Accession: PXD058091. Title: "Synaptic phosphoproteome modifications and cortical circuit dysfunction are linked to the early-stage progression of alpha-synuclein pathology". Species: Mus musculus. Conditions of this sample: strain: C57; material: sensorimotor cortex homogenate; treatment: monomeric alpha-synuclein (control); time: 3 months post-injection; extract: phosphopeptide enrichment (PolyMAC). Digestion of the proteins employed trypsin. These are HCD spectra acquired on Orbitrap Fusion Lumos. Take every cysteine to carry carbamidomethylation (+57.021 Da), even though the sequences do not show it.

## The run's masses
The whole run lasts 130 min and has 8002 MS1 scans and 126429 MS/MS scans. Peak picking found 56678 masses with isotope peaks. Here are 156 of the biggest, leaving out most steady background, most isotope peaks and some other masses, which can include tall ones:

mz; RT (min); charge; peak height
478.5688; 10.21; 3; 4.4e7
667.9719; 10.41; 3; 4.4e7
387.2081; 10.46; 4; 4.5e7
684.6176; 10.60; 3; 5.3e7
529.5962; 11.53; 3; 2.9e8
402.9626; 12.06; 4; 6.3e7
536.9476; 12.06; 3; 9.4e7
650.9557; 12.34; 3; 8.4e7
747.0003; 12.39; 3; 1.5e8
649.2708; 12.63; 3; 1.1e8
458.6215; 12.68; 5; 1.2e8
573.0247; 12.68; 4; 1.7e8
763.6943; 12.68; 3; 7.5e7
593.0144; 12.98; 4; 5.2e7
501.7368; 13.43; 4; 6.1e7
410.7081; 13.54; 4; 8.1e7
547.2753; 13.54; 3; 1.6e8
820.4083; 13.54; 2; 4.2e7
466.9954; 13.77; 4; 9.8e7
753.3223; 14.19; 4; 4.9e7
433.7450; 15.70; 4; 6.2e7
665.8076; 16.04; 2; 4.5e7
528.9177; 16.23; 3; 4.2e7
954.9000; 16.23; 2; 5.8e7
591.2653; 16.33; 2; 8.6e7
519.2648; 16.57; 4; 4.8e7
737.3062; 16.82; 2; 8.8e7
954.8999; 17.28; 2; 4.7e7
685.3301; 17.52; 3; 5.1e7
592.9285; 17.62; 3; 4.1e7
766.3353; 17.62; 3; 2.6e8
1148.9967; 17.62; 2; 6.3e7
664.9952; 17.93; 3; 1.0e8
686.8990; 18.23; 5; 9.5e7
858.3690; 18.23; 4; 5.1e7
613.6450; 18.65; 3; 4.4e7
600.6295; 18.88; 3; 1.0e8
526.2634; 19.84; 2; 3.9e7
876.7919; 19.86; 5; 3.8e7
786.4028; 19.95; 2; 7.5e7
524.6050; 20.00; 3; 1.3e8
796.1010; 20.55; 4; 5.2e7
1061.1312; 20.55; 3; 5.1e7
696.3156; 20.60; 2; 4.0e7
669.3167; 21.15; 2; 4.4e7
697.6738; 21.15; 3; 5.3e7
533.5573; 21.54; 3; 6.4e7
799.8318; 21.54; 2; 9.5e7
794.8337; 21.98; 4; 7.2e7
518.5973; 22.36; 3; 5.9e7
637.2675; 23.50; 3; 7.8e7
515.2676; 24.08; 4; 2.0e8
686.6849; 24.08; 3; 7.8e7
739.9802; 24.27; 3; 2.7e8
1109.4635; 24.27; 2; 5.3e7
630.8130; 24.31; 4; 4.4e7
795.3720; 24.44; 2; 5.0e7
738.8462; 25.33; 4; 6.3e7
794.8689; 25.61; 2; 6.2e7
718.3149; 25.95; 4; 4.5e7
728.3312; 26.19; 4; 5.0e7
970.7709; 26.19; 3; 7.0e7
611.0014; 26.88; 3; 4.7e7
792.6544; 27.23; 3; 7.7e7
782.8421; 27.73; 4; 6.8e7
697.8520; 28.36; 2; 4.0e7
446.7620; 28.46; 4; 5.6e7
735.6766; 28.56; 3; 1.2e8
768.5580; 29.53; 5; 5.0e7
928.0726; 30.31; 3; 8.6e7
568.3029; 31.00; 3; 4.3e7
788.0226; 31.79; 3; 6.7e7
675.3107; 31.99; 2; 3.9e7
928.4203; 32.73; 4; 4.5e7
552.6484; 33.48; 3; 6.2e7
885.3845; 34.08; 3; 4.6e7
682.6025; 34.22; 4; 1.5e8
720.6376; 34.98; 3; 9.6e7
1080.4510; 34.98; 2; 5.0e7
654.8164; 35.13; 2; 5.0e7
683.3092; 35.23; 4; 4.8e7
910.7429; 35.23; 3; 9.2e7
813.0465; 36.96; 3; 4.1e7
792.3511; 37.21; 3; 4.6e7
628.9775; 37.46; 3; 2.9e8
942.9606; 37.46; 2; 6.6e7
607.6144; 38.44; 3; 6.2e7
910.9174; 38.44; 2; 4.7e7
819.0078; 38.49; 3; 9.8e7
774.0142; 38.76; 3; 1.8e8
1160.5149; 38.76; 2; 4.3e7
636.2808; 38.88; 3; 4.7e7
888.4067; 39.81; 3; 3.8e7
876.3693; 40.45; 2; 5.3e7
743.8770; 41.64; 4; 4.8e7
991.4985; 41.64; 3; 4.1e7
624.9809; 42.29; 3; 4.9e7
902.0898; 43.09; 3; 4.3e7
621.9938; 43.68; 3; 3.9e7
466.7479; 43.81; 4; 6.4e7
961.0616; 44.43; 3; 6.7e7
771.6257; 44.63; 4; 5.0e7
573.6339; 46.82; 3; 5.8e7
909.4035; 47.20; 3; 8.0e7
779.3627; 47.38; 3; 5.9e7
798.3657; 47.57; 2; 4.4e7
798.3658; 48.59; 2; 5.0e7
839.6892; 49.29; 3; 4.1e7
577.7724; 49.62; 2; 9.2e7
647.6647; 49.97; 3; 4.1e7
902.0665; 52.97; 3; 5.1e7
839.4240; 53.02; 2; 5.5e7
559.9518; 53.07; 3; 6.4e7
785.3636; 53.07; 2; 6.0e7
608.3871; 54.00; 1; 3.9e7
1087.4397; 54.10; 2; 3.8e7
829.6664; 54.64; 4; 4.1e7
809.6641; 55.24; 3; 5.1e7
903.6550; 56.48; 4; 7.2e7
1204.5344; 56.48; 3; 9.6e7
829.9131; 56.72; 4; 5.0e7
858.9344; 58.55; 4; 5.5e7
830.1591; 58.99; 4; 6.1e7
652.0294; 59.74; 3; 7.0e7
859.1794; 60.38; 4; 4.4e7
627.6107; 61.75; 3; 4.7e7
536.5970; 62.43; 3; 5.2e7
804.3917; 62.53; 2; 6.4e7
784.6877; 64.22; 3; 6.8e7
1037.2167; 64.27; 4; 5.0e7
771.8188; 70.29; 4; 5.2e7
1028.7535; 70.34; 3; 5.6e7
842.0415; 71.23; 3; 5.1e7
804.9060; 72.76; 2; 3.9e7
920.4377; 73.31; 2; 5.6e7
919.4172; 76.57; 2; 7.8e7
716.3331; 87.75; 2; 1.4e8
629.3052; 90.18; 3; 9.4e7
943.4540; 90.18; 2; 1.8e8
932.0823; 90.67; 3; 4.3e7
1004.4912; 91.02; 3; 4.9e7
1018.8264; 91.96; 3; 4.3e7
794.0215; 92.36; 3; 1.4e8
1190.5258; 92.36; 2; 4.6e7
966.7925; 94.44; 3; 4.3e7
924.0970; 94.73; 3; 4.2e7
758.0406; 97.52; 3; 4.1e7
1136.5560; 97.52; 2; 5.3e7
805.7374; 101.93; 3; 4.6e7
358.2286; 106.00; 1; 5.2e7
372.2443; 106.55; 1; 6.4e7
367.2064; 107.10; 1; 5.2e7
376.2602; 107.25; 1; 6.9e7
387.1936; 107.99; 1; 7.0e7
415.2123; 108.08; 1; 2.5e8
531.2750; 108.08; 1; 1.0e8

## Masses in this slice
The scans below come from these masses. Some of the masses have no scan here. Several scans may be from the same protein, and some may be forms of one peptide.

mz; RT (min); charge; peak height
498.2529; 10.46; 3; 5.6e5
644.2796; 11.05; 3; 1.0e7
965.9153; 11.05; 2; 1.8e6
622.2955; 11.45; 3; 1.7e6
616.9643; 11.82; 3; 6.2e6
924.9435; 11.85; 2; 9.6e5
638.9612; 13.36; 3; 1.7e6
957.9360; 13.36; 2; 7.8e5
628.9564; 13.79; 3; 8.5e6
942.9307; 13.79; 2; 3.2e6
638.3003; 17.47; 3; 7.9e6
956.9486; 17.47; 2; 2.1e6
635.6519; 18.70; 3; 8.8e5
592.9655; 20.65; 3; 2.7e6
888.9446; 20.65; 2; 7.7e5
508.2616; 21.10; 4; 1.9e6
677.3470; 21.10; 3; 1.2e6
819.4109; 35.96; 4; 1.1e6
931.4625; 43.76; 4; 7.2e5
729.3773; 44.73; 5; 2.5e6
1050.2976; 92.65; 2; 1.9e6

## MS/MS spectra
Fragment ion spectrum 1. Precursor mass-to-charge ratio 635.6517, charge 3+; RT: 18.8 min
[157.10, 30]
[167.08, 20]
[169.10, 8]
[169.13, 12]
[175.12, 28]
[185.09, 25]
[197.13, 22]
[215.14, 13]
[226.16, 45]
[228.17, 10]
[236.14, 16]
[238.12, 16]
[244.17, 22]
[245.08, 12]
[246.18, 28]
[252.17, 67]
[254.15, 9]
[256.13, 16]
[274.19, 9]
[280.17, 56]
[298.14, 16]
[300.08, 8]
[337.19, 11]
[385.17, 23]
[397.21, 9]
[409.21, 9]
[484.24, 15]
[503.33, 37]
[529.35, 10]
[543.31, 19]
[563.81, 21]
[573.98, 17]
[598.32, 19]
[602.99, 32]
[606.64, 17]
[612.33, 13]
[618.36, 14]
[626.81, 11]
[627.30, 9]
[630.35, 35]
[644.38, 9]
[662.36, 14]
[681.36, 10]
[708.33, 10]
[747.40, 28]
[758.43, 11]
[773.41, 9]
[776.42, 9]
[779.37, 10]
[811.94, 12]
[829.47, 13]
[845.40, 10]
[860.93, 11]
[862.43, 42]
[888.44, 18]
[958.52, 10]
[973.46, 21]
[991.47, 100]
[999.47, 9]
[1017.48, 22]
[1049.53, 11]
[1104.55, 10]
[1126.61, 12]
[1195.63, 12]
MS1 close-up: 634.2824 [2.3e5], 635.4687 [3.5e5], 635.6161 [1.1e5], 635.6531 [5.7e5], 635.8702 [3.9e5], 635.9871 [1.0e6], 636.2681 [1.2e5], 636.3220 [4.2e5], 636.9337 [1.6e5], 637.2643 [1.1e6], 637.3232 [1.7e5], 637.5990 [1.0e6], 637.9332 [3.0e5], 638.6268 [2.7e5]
Peptide: SPAEVKS[Phospho]PAEAKSPAEVK
P(correct): 0.99
Annotated peaks: 246.18: y2; 543.31: y5; 630.35: y6; 758.43: y7; 829.47: y8; 958.52: y9; 1126.61: y11; 563.81: y11++; 860.93: y16++; 606.64: y17+++; 185.09: b2; 256.13: b3; 385.17: b4; 484.24: b5; 612.33: b6; 228.17: y2-H2O; 1195.63: y12-H3PO4; 598.32: y12-H3PO4++; 662.36: y13-H3PO4++; 776.42: y15-H3PO4++; 811.94: y16-H3PO4++; 167.08: b2-H2O; 238.12: b3-H2O; 681.36: b7-H3PO4; 1049.53: b11-H3PO4; 157.10: a2; 602.99: precursor-H3PO4+++; 298.14: internal-PAE; 397.21: internal-PAEV

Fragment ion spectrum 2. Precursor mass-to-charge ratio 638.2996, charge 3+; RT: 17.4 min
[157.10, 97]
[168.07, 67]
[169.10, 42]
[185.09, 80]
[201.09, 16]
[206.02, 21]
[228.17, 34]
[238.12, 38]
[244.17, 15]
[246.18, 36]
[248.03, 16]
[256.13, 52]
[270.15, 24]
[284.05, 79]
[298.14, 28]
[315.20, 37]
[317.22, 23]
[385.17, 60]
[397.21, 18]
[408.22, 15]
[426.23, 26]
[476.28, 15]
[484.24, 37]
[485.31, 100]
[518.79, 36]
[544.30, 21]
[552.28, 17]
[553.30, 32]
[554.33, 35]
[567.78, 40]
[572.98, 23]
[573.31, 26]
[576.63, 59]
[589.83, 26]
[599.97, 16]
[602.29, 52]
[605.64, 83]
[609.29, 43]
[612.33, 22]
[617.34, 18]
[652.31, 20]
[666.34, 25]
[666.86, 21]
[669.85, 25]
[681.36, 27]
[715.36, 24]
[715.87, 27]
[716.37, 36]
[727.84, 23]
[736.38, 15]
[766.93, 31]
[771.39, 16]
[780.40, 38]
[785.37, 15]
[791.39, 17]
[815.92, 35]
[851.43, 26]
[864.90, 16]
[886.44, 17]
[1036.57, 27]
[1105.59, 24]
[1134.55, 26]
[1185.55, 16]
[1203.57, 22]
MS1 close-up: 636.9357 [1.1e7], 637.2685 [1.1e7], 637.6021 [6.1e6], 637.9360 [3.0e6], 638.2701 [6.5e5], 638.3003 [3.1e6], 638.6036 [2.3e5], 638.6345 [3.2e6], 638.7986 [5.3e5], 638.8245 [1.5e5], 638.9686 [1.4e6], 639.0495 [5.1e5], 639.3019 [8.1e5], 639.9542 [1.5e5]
Peptide: SPAEVKS[Phospho]PGEAKS[Phospho]PAAVK
P(correct): 0.99
Annotated peaks: 246.18: y2; 317.22: y3; 485.31: y5; 652.31: y6; 426.23: y8++; 567.78: y11++; 864.90: y16++; 609.29: y17+++; 185.09: b2; 256.13: b3; 385.17: b4; 484.24: b5; 612.33: b6; 228.17: y2-H2O; 554.33: y6-H3PO4; 518.79: y11-H3PO4++; 1203.57: y12-H3PO4; 602.29: y12-H3PO4++; 666.34: y13-H3PO4++; 715.87: y14-H3PO4++; 815.92: y16-H3PO4++; 238.12: b3-H2O; 681.36: b7-H3PO4; 785.37: b16-H3PO4++; 157.10: a2; 605.64: precursor-H3PO4+++; 169.10: internal-PA; 201.09: internal-AE; 298.14: internal-PAE; 397.21: internal-PAEV; 716.37: y14-H3PO4++ isotope

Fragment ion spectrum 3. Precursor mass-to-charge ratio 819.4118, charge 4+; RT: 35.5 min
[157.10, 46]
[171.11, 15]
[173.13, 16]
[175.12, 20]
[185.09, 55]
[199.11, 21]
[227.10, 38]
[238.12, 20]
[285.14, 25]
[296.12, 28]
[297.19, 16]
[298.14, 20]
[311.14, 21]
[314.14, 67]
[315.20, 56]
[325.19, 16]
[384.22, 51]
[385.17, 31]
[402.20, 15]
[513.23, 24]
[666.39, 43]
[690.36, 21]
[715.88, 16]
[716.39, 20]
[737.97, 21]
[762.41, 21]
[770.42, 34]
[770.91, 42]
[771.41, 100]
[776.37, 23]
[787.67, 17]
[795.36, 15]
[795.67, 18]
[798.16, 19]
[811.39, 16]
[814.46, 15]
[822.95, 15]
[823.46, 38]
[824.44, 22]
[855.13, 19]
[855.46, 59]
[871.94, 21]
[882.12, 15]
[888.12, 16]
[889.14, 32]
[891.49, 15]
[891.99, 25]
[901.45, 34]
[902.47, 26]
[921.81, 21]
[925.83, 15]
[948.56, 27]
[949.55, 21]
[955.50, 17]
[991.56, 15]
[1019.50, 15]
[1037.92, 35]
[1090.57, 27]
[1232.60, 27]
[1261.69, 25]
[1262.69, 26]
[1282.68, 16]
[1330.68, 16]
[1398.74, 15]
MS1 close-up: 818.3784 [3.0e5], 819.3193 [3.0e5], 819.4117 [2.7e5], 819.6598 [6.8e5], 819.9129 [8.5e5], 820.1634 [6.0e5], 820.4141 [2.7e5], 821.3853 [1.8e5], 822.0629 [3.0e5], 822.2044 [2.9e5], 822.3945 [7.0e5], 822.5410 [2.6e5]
Peptide: SPEAQTPVQEEAKHPTDIRPPEQVKS[Phospho]PAK
P(correct): 0.90
Annotated peaks: 315.20: y3; 871.94: y15++; 185.09: b2; 314.14: b3; 385.17: b4; 513.23: b5; 297.19: y3-H2O; 384.22: y4-H3PO4; 666.39: y12-H3PO4++; 822.95: y15-H3PO4++; 891.49: y16-H3PO4++; 296.12: b3-H2O; 157.10: a2; 298.14: internal-PEA; 325.19: internal-PVQ; 891.99: y16-H3PO4++ isotope

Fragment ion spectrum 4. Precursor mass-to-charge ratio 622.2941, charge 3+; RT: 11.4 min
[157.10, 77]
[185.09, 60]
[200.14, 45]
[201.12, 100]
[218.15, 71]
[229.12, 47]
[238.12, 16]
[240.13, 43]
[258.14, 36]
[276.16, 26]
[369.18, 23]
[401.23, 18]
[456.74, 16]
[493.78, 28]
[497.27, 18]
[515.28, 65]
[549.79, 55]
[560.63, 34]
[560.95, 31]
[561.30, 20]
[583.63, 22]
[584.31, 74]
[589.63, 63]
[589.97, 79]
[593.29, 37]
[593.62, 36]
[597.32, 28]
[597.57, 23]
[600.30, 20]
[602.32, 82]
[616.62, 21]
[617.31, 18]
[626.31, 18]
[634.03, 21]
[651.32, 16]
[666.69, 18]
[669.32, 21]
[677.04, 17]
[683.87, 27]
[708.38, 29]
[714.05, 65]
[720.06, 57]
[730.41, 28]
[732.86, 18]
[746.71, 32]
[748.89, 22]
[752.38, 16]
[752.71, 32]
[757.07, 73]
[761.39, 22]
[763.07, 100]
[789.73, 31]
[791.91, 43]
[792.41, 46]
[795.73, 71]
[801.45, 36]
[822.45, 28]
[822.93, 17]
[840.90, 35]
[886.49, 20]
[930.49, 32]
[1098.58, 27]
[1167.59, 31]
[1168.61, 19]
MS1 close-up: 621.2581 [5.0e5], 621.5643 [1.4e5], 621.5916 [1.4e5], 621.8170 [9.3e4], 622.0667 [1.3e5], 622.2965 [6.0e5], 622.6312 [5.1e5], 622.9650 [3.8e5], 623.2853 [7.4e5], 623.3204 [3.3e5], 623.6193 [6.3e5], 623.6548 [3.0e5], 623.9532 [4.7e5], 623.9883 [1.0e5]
Peptide: SPSEAKS[Phospho]PAEAKSPAEAK
P(correct): 0.99
Annotated peaks: 218.15: y2; 515.28: y5; 258.14: y5++; 602.32: y6; 730.41: y7; 801.45: y8; 401.23: y8++; 930.49: y9; 1098.58: y11; 549.79: y11++; 732.86: y14++; 840.90: y16++; 185.09: b2; 600.30: b6; 200.14: y2-H2O; 201.12: y2-NH3; 497.27: y5-H2O; 584.31: y6-H2O; 456.74: y9-H2O++; 1167.59: y12-H3PO4; 683.87: y14-H3PO4++; 791.91: y16-H3PO4++; 669.32: b7-H3PO4; 157.10: a2; 589.63: precursor-H3PO4+++; 616.62: precursor-NH3+++; 369.18: internal-PAEA; 589.97: precursor-H3PO4+++ isotope; 792.41: y16-H3PO4++ isotope

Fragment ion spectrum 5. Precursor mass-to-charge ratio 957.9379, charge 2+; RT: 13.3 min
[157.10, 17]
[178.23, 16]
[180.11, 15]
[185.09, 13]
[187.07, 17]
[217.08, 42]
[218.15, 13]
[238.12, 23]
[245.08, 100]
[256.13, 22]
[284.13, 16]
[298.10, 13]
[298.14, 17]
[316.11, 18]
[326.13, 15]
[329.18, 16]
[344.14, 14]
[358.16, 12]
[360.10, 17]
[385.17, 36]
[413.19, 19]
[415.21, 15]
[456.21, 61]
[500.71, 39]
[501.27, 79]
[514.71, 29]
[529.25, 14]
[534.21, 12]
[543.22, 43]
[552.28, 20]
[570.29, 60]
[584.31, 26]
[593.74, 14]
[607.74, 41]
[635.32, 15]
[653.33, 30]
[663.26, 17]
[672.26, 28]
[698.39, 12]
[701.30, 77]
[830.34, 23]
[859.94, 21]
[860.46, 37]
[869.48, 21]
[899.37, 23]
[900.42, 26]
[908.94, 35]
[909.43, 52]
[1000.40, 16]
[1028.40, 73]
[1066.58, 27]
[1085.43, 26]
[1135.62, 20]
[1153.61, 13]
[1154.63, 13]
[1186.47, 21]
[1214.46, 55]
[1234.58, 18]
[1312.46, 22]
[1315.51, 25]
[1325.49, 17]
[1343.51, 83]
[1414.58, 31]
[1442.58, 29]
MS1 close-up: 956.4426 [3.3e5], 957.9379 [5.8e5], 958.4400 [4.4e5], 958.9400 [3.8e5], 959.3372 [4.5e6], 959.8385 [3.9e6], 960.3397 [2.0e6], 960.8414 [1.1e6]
Peptide: SPAEAKS[Phospho]PATVKS[Phospho]PGEAK
P(correct): 0.98
Annotated peaks: 218.15: y2; 501.27: y5; 185.09: b2; 256.13: b3; 385.17: b4; 456.21: b5; 584.31: b6; 329.18: y3-H2O; 570.29: y6-H3PO4; 698.39: y7-H3PO4; 1066.58: y11-H3PO4; 238.12: b3-H2O; 653.33: b7-H3PO4; 830.34: b8-H2O; 157.10: a2; 908.94: precursor-H3PO4++; 284.13: internal-PGE; 298.14: internal-PAE

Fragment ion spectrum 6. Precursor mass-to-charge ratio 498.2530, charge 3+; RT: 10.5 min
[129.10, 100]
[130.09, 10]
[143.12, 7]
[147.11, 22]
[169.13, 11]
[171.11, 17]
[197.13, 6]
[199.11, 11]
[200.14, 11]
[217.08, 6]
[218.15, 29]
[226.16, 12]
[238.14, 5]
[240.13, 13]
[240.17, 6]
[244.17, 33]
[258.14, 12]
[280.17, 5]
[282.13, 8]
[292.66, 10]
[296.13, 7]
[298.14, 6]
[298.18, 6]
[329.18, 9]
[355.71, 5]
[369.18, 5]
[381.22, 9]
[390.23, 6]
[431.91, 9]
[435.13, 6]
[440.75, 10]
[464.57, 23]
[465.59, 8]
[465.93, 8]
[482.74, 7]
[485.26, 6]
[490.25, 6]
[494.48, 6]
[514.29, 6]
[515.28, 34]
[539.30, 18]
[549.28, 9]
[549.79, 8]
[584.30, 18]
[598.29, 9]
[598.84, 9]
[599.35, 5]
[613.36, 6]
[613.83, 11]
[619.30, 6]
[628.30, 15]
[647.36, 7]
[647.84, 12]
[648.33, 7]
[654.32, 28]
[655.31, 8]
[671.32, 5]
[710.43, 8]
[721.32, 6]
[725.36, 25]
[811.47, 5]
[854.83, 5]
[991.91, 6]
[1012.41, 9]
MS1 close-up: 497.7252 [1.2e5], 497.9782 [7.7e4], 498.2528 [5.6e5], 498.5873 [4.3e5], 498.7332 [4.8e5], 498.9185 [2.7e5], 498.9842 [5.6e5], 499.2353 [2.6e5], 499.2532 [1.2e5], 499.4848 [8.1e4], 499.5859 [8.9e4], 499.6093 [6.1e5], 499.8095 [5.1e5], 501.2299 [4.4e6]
Peptide: TPVKEGAKS[Phospho]PAEAK
P(correct): 0.99
Annotated peaks: 147.11: y1; 218.15: y2; 515.28: y5; 258.14: y5++; 598.29: y11++; 464.57: y13+++; 199.11: b2; 298.18: b3; 811.47: b8; 129.10: y1-H2O; 130.09: y1-NH3; 200.14: y2-H2O; 329.18: y3-H2O; 584.30: y6-H3PO4; 292.66: y6-H3PO4++; 485.26: y10-H3PO4++; 598.84: y12-H3PO4++; 647.36: y13-H3PO4++; 280.17: b3-H2O; 440.75: b9-H3PO4++; 171.11: a2; 298.14: internal-PAE; 369.18: internal-PAEA

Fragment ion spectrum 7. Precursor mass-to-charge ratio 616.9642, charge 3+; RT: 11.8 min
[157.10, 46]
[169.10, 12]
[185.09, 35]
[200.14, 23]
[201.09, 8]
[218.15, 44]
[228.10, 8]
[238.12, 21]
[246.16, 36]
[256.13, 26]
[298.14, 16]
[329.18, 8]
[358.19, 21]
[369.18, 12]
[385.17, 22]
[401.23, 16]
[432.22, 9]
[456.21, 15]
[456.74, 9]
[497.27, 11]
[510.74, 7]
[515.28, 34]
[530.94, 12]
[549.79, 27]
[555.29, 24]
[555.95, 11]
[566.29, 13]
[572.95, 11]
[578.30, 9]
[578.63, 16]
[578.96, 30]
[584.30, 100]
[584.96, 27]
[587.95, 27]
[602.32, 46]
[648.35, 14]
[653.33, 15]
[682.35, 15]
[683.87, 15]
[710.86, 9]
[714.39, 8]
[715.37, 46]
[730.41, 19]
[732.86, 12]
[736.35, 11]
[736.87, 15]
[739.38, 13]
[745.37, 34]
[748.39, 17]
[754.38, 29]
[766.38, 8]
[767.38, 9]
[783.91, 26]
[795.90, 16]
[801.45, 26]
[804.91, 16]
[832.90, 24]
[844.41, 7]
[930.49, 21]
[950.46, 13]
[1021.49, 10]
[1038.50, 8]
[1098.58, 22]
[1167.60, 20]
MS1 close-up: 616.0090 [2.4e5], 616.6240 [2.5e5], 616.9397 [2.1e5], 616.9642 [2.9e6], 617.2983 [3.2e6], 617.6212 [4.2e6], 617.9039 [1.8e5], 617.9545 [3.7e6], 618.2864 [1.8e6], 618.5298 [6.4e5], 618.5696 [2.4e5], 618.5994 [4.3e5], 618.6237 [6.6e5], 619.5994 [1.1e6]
Peptide: SPAEAKS[Phospho]PAEAKSPAEAK
P(correct): 0.99
Annotated peaks: 218.15: y2; 515.28: y5; 602.32: y6; 730.41: y7; 801.45: y8; 401.23: y8++; 930.49: y9; 1098.58: y11; 549.79: y11++; 732.86: y14++; 832.90: y16++; 587.95: y17+++; 185.09: b2; 256.13: b3; 385.17: b4; 456.21: b5; 584.30: b6; 200.14: y2-H2O; 329.18: y3-H2O; 497.27: y5-H2O; 456.74: y9-H2O++; 1167.60: y12-H3PO4; 648.35: y13-H3PO4++; 683.87: y14-H3PO4++; 748.39: y15-H3PO4++; 783.91: y16-H3PO4++; 238.12: b3-H2O; 566.29: b6-H2O; 653.33: b7-H3PO4; 950.46: b10-H3PO4; 1021.49: b11-H3PO4; 767.38: b16-H3PO4++; 157.10: a2; 169.10: internal-PA; 201.09: internal-AE; 298.14: internal-PAE; 369.18: internal-PAEA

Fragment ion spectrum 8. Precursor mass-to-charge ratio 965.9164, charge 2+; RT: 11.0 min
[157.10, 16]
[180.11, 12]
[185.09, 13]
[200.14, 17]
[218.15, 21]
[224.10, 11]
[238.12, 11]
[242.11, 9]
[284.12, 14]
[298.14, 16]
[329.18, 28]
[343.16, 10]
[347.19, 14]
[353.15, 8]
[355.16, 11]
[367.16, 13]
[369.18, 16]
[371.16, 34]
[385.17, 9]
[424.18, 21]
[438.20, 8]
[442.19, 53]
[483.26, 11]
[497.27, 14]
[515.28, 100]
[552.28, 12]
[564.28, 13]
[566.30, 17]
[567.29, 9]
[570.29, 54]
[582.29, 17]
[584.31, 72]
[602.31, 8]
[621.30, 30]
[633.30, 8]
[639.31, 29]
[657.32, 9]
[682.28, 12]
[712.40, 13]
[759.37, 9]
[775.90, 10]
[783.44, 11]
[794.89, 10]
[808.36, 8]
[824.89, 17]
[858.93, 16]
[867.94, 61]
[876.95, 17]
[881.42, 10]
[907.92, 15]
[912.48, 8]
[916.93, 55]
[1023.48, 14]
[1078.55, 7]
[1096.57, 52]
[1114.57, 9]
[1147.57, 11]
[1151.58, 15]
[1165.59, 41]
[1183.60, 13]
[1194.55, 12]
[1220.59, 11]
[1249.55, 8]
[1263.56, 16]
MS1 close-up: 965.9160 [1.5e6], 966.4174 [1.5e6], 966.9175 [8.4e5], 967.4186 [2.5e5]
Peptide: SPGEAKS[Phospho]PSEAKS[Phospho]PAEAK
P(correct): 0.99
Annotated peaks: 218.15: y2; 347.19: y3; 515.28: y5; 682.28: y6; 881.42: y8; 1194.55: y11; 185.09: b2; 242.11: b3; 371.16: b4; 442.19: b5; 570.29: b6; 1249.55: b12; 200.14: y2-H2O; 329.18: y3-H2O; 497.27: y5-H2O; 584.31: y6-H3PO4; 712.40: y7-H3PO4; 783.44: y8-H3PO4; 912.48: y9-H3PO4; 1096.57: y11-H3PO4; 1263.56: y12-H3PO4; 824.89: y16-H3PO4++; 224.10: b3-H2O; 353.15: b4-H2O; 424.18: b5-H2O; 552.28: b6-H2O; 639.31: b7-H3PO4; 1023.48: b11-H3PO4; 1151.58: b12-H3PO4; 808.36: b16-H3PO4++; 157.10: a2; 343.16: a4; 916.93: precursor-H3PO4++; 284.12: internal-PGE; 298.14: internal-PAE; 355.16: internal-PGEA; 369.18: internal-PAEA; 385.17: internal-PSEA; 483.26: internal-PGEAK

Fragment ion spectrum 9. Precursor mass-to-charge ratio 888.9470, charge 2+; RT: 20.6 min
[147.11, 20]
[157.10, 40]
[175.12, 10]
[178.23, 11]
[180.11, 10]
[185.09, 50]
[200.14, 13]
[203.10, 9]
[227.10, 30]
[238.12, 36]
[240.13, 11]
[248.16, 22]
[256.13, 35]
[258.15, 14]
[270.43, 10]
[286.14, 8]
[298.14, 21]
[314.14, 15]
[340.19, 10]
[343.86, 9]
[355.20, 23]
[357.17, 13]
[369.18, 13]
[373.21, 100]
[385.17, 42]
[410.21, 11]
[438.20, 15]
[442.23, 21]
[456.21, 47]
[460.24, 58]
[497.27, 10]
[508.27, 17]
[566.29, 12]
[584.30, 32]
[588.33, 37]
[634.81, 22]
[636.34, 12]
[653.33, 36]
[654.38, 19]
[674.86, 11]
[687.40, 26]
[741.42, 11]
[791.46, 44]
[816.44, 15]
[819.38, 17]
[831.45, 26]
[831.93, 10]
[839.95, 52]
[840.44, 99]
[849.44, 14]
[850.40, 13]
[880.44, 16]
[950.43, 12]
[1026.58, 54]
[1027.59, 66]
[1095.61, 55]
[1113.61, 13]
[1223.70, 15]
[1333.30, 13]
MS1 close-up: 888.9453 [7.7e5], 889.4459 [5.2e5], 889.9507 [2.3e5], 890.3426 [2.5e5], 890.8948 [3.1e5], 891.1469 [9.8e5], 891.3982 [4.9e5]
Peptide: SPAEAKS[Phospho]PIEVKSPEK
P(correct): 0.99
Annotated peaks: 147.11: y1; 373.21: y3; 460.24: y4; 588.33: y5; 687.40: y6; 816.44: y7; 1026.58: y9; 185.09: b2; 256.13: b3; 385.17: b4; 456.21: b5; 584.30: b6; 258.15: y2-H2O; 355.20: y3-H2O; 442.23: y4-H2O; 1095.61: y10-H3PO4; 1223.70: y11-H3PO4; 238.12: b3-H2O; 438.20: b5-H2O; 566.29: b6-H2O; 653.33: b7-H3PO4; 157.10: a2; 839.95: precursor-H3PO4++; 880.44: precursor-NH3++; 200.14: internal-AK; 227.10: internal-PE; 298.14: internal-PAE; 314.14: internal-SPE; 369.18: internal-PAEA; 497.27: internal-PAEAK; 654.38: internal-PIEVKS; 1027.59: y9 isotope

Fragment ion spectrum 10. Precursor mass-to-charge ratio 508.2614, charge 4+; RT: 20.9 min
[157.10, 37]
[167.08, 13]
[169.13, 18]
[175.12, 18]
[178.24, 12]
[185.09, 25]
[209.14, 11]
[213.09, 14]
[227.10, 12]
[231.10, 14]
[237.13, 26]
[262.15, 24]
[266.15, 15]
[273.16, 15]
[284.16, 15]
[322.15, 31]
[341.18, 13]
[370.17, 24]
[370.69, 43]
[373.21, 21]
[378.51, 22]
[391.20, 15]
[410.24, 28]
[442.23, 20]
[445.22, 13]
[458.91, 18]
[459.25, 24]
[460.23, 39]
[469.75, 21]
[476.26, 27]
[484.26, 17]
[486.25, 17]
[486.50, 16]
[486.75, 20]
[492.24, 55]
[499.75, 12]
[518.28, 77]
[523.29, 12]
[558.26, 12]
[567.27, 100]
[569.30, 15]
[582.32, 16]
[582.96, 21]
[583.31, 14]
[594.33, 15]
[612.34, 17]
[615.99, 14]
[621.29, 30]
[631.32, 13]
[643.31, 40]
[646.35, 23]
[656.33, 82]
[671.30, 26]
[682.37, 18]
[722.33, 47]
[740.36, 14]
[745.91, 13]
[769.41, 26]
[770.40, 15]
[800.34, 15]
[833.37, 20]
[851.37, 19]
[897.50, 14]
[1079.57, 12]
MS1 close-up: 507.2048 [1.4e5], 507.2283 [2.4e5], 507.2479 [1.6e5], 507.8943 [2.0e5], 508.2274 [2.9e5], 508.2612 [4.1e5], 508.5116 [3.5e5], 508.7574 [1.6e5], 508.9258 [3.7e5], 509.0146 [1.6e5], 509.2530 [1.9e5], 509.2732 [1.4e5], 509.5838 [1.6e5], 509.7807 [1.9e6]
Peptide: SPVKEDIKPPAEAKS[Phospho]PEK
P(correct): 0.99
Annotated peaks: 373.21: y3; 370.17: y6++; 567.27: y10++; 378.51: y10+++; 631.32: y11++; 458.91: y12+++; 582.96: y15+++; 615.99: y16+++; 486.50: y17++++; 185.09: b2; 284.16: b3; 656.33: b6; 769.41: b7; 897.50: b8; 646.35: b12++; 745.91: b14++; 442.23: y4-H3PO4; 770.40: y7-H3PO4; 469.75: y9-H3PO4++; 518.28: y10-H3PO4++; 558.26: y10-H2O++; 582.32: y11-H3PO4++; 167.08: b2-H2O; 266.15: b3-H2O; 523.29: b5-H2O; 262.15: b5-H2O++; 157.10: a2; 227.10: internal-PE; 486.25: internal-KEDI; 569.30: internal-PVKED; 594.33: internal-PPAEAK; 459.25: y12+++ isotope; 486.75: y17++++ isotope

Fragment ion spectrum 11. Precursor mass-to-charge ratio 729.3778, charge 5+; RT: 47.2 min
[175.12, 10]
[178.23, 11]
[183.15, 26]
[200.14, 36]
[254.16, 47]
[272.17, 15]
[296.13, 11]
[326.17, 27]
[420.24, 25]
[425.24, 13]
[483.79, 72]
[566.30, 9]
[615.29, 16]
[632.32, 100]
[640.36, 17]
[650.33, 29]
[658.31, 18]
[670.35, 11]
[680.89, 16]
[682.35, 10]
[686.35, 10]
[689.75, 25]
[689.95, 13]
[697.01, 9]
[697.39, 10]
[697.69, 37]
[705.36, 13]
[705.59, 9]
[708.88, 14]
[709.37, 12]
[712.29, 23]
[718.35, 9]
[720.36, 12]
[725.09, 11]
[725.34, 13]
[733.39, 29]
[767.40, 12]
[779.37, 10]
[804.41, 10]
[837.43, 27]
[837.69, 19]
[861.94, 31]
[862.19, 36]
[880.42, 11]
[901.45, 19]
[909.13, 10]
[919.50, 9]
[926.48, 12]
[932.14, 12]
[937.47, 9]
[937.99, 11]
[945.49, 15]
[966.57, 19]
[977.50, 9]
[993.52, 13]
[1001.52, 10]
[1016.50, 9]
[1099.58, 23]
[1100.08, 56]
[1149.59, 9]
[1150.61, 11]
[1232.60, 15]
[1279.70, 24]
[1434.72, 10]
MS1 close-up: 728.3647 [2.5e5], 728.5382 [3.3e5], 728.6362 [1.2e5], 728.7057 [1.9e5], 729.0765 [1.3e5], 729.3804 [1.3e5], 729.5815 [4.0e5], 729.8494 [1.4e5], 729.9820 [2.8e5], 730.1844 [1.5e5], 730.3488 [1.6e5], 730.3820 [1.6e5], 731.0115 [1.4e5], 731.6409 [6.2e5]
Peptide: AKPLDVKS[Phospho]PEAQTPVQEEAKHPTDIRPPEQVK
P(correct): 0.75
Other contenders: AKPLDVKSPEAQT[Phospho]PVQEEAKHPTDIRPPEQVK (0.10)
The site of the modification is ambiguous.
Annotated peaks (best match): 697.39: y6; 966.57: y8; 483.79: y8++; 1279.70: y11; 640.36: y11++; 708.88: y12++; 1001.52: y17++; 1099.58: y19++; 733.39: y19+++; 200.14: b2; 1016.50: b9; 901.45: b8-H2O; 326.17: internal-PLD; 425.24: internal-PLDV; 1100.08: y19++ isotope

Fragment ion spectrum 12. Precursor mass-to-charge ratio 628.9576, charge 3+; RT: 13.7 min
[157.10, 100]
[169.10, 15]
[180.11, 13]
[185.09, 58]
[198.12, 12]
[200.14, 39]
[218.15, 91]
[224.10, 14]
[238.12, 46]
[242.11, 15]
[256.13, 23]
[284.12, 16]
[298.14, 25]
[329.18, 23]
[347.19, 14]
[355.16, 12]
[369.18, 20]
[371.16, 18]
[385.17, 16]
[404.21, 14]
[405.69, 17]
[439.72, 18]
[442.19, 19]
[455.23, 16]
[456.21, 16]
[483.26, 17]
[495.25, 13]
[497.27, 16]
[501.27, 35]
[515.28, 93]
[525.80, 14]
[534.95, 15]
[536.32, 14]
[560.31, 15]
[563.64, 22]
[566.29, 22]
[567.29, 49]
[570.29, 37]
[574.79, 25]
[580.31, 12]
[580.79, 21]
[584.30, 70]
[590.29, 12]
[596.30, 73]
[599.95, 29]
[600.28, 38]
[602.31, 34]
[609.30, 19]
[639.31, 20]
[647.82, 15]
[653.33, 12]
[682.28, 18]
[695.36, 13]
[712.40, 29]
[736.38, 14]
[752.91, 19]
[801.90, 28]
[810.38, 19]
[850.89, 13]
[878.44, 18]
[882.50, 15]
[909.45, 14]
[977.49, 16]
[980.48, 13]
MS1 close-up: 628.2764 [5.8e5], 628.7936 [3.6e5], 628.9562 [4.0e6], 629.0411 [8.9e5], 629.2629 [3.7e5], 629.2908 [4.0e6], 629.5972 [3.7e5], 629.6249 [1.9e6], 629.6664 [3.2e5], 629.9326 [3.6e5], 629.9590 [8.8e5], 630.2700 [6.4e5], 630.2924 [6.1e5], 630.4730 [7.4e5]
Peptide: SPGEAKS[Phospho]PAAVKS[Phospho]PAEAK
P(correct): 0.99
Annotated peaks: 218.15: y2; 347.19: y3; 515.28: y5; 682.28: y6; 810.38: y7; 405.69: y7++; 909.45: y8; 455.23: y8++; 980.48: y9; 574.79: y11++; 850.89: y16++; 599.95: y17+++; 185.09: b2; 242.11: b3; 371.16: b4; 442.19: b5; 570.29: b6; 200.14: y2-H2O; 329.18: y3-H2O; 497.27: y5-H2O; 584.30: y6-H3PO4; 712.40: y7-H3PO4; 882.50: y9-H3PO4; 525.80: y11-H3PO4++; 609.30: y12-H3PO4++; 801.90: y16-H3PO4++; 224.10: b3-H2O; 639.31: b7-H3PO4; 404.21: b9-H3PO4++; 878.44: b10-H3PO4; 439.72: b10-H3PO4++; 157.10: a2; 596.30: precursor-H3PO4+++; 169.10: internal-PA; 284.12: internal-PGE; 298.14: internal-PAE; 355.16: internal-PGEA; 369.18: internal-PAEA; 483.26: internal-PGEAK; 600.28: y17+++ isotope

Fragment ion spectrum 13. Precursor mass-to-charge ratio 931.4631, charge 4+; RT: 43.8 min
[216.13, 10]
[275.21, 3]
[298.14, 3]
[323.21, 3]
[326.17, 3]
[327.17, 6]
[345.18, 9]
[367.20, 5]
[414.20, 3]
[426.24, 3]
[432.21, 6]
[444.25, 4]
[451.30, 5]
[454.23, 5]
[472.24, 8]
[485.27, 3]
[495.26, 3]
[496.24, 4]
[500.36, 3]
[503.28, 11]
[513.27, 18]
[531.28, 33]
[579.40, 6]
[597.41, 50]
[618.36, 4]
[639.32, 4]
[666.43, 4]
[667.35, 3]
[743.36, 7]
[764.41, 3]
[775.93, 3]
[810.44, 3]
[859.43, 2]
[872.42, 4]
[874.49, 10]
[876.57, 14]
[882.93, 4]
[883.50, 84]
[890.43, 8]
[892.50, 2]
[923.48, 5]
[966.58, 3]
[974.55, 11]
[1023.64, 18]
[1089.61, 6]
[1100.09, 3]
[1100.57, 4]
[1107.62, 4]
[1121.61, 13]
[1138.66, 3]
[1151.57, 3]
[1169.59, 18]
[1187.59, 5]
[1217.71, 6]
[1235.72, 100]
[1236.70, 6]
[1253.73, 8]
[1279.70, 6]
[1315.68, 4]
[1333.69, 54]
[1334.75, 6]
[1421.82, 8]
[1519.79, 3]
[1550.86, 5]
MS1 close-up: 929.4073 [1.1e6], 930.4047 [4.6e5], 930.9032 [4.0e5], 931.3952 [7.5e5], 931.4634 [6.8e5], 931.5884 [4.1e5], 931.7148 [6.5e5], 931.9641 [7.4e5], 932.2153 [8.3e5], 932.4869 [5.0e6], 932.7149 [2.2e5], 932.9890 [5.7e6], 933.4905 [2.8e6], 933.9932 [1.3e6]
Peptide: AKPLDVKS[Phospho]PEAQT[Phospho]PVQEEAKHPTDIRPPEQVK
P(correct): 0.60
Other contenders: something unlisted (0.40)
Annotated peaks: 503.28: y4; 966.58: y8; 1279.70: y11; 485.27: y4-H2O; 764.41: y13-NH3++

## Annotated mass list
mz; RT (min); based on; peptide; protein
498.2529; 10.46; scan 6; TPVKEGAKS[Phospho]PAEAK; Nefh
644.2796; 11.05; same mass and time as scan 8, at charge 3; SPGEAKS[Phospho]PSEAKS[Phospho]PAEAK; Nefh
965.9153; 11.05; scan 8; SPGEAKS[Phospho]PSEAKS[Phospho]PAEAK; Nefh
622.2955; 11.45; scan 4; SPSEAKS[Phospho]PAEAKSPAEAK; Nefh
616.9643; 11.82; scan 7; SPAEAKS[Phospho]PAEAKSPAEAK; Nefh
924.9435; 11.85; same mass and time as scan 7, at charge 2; SPAEAKS[Phospho]PAEAKSPAEAK; Nefh
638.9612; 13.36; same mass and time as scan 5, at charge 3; SPAEAKS[Phospho]PATVKS[Phospho]PGEAK; Nefh
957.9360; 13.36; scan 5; SPAEAKS[Phospho]PATVKS[Phospho]PGEAK; Nefh
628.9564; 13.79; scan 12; SPGEAKS[Phospho]PAAVKS[Phospho]PAEAK; Nefh
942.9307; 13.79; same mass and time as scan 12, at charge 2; SPGEAKS[Phospho]PAAVKS[Phospho]PAEAK; Nefh
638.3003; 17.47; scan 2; SPAEVKS[Phospho]PGEAKS[Phospho]PAAVK; Nefh
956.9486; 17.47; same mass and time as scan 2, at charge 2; SPAEVKS[Phospho]PGEAKS[Phospho]PAAVK; Nefh
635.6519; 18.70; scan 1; SPAEVKS[Phospho]PAEAKSPAEVK; Nefh
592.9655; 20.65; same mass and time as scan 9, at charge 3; SPAEAKS[Phospho]PIEVKSPEK; Nefh
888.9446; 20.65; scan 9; SPAEAKS[Phospho]PIEVKSPEK; Nefh
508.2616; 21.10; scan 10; SPVKEDIKPPAEAKS[Phospho]PEK; Nefh
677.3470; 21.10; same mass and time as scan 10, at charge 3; SPVKEDIKPPAEAKS[Phospho]PEK; Nefh
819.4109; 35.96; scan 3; SPEAQTPVQEEAKHPTDIRPPEQVKS[Phospho]PAK; Nefh
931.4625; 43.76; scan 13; AKPLDVKS[Phospho]PEAQT[Phospho]PVQEEAKHPTDIRPPEQVK (uncertain); Nefh, if the peptide is right
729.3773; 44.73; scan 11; AKPLDVKS[Phospho]PEAQTPVQEEAKHPTDIRPPEQVK (site uncertain); Nefh
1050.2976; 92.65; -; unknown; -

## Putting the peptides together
- Scans 1, 2, 3, 4, 5, 6, 7, 8, 9, 10, 11 and 12: 12 peptides of Neurofilament heavy polypeptide (Nefh, P19246). These scans cover residues 589-618, 631-648, 697-732, 757-772, 775-788, 795-812 and 827-862 of its 1090 residues. Scan 13 may belong here too.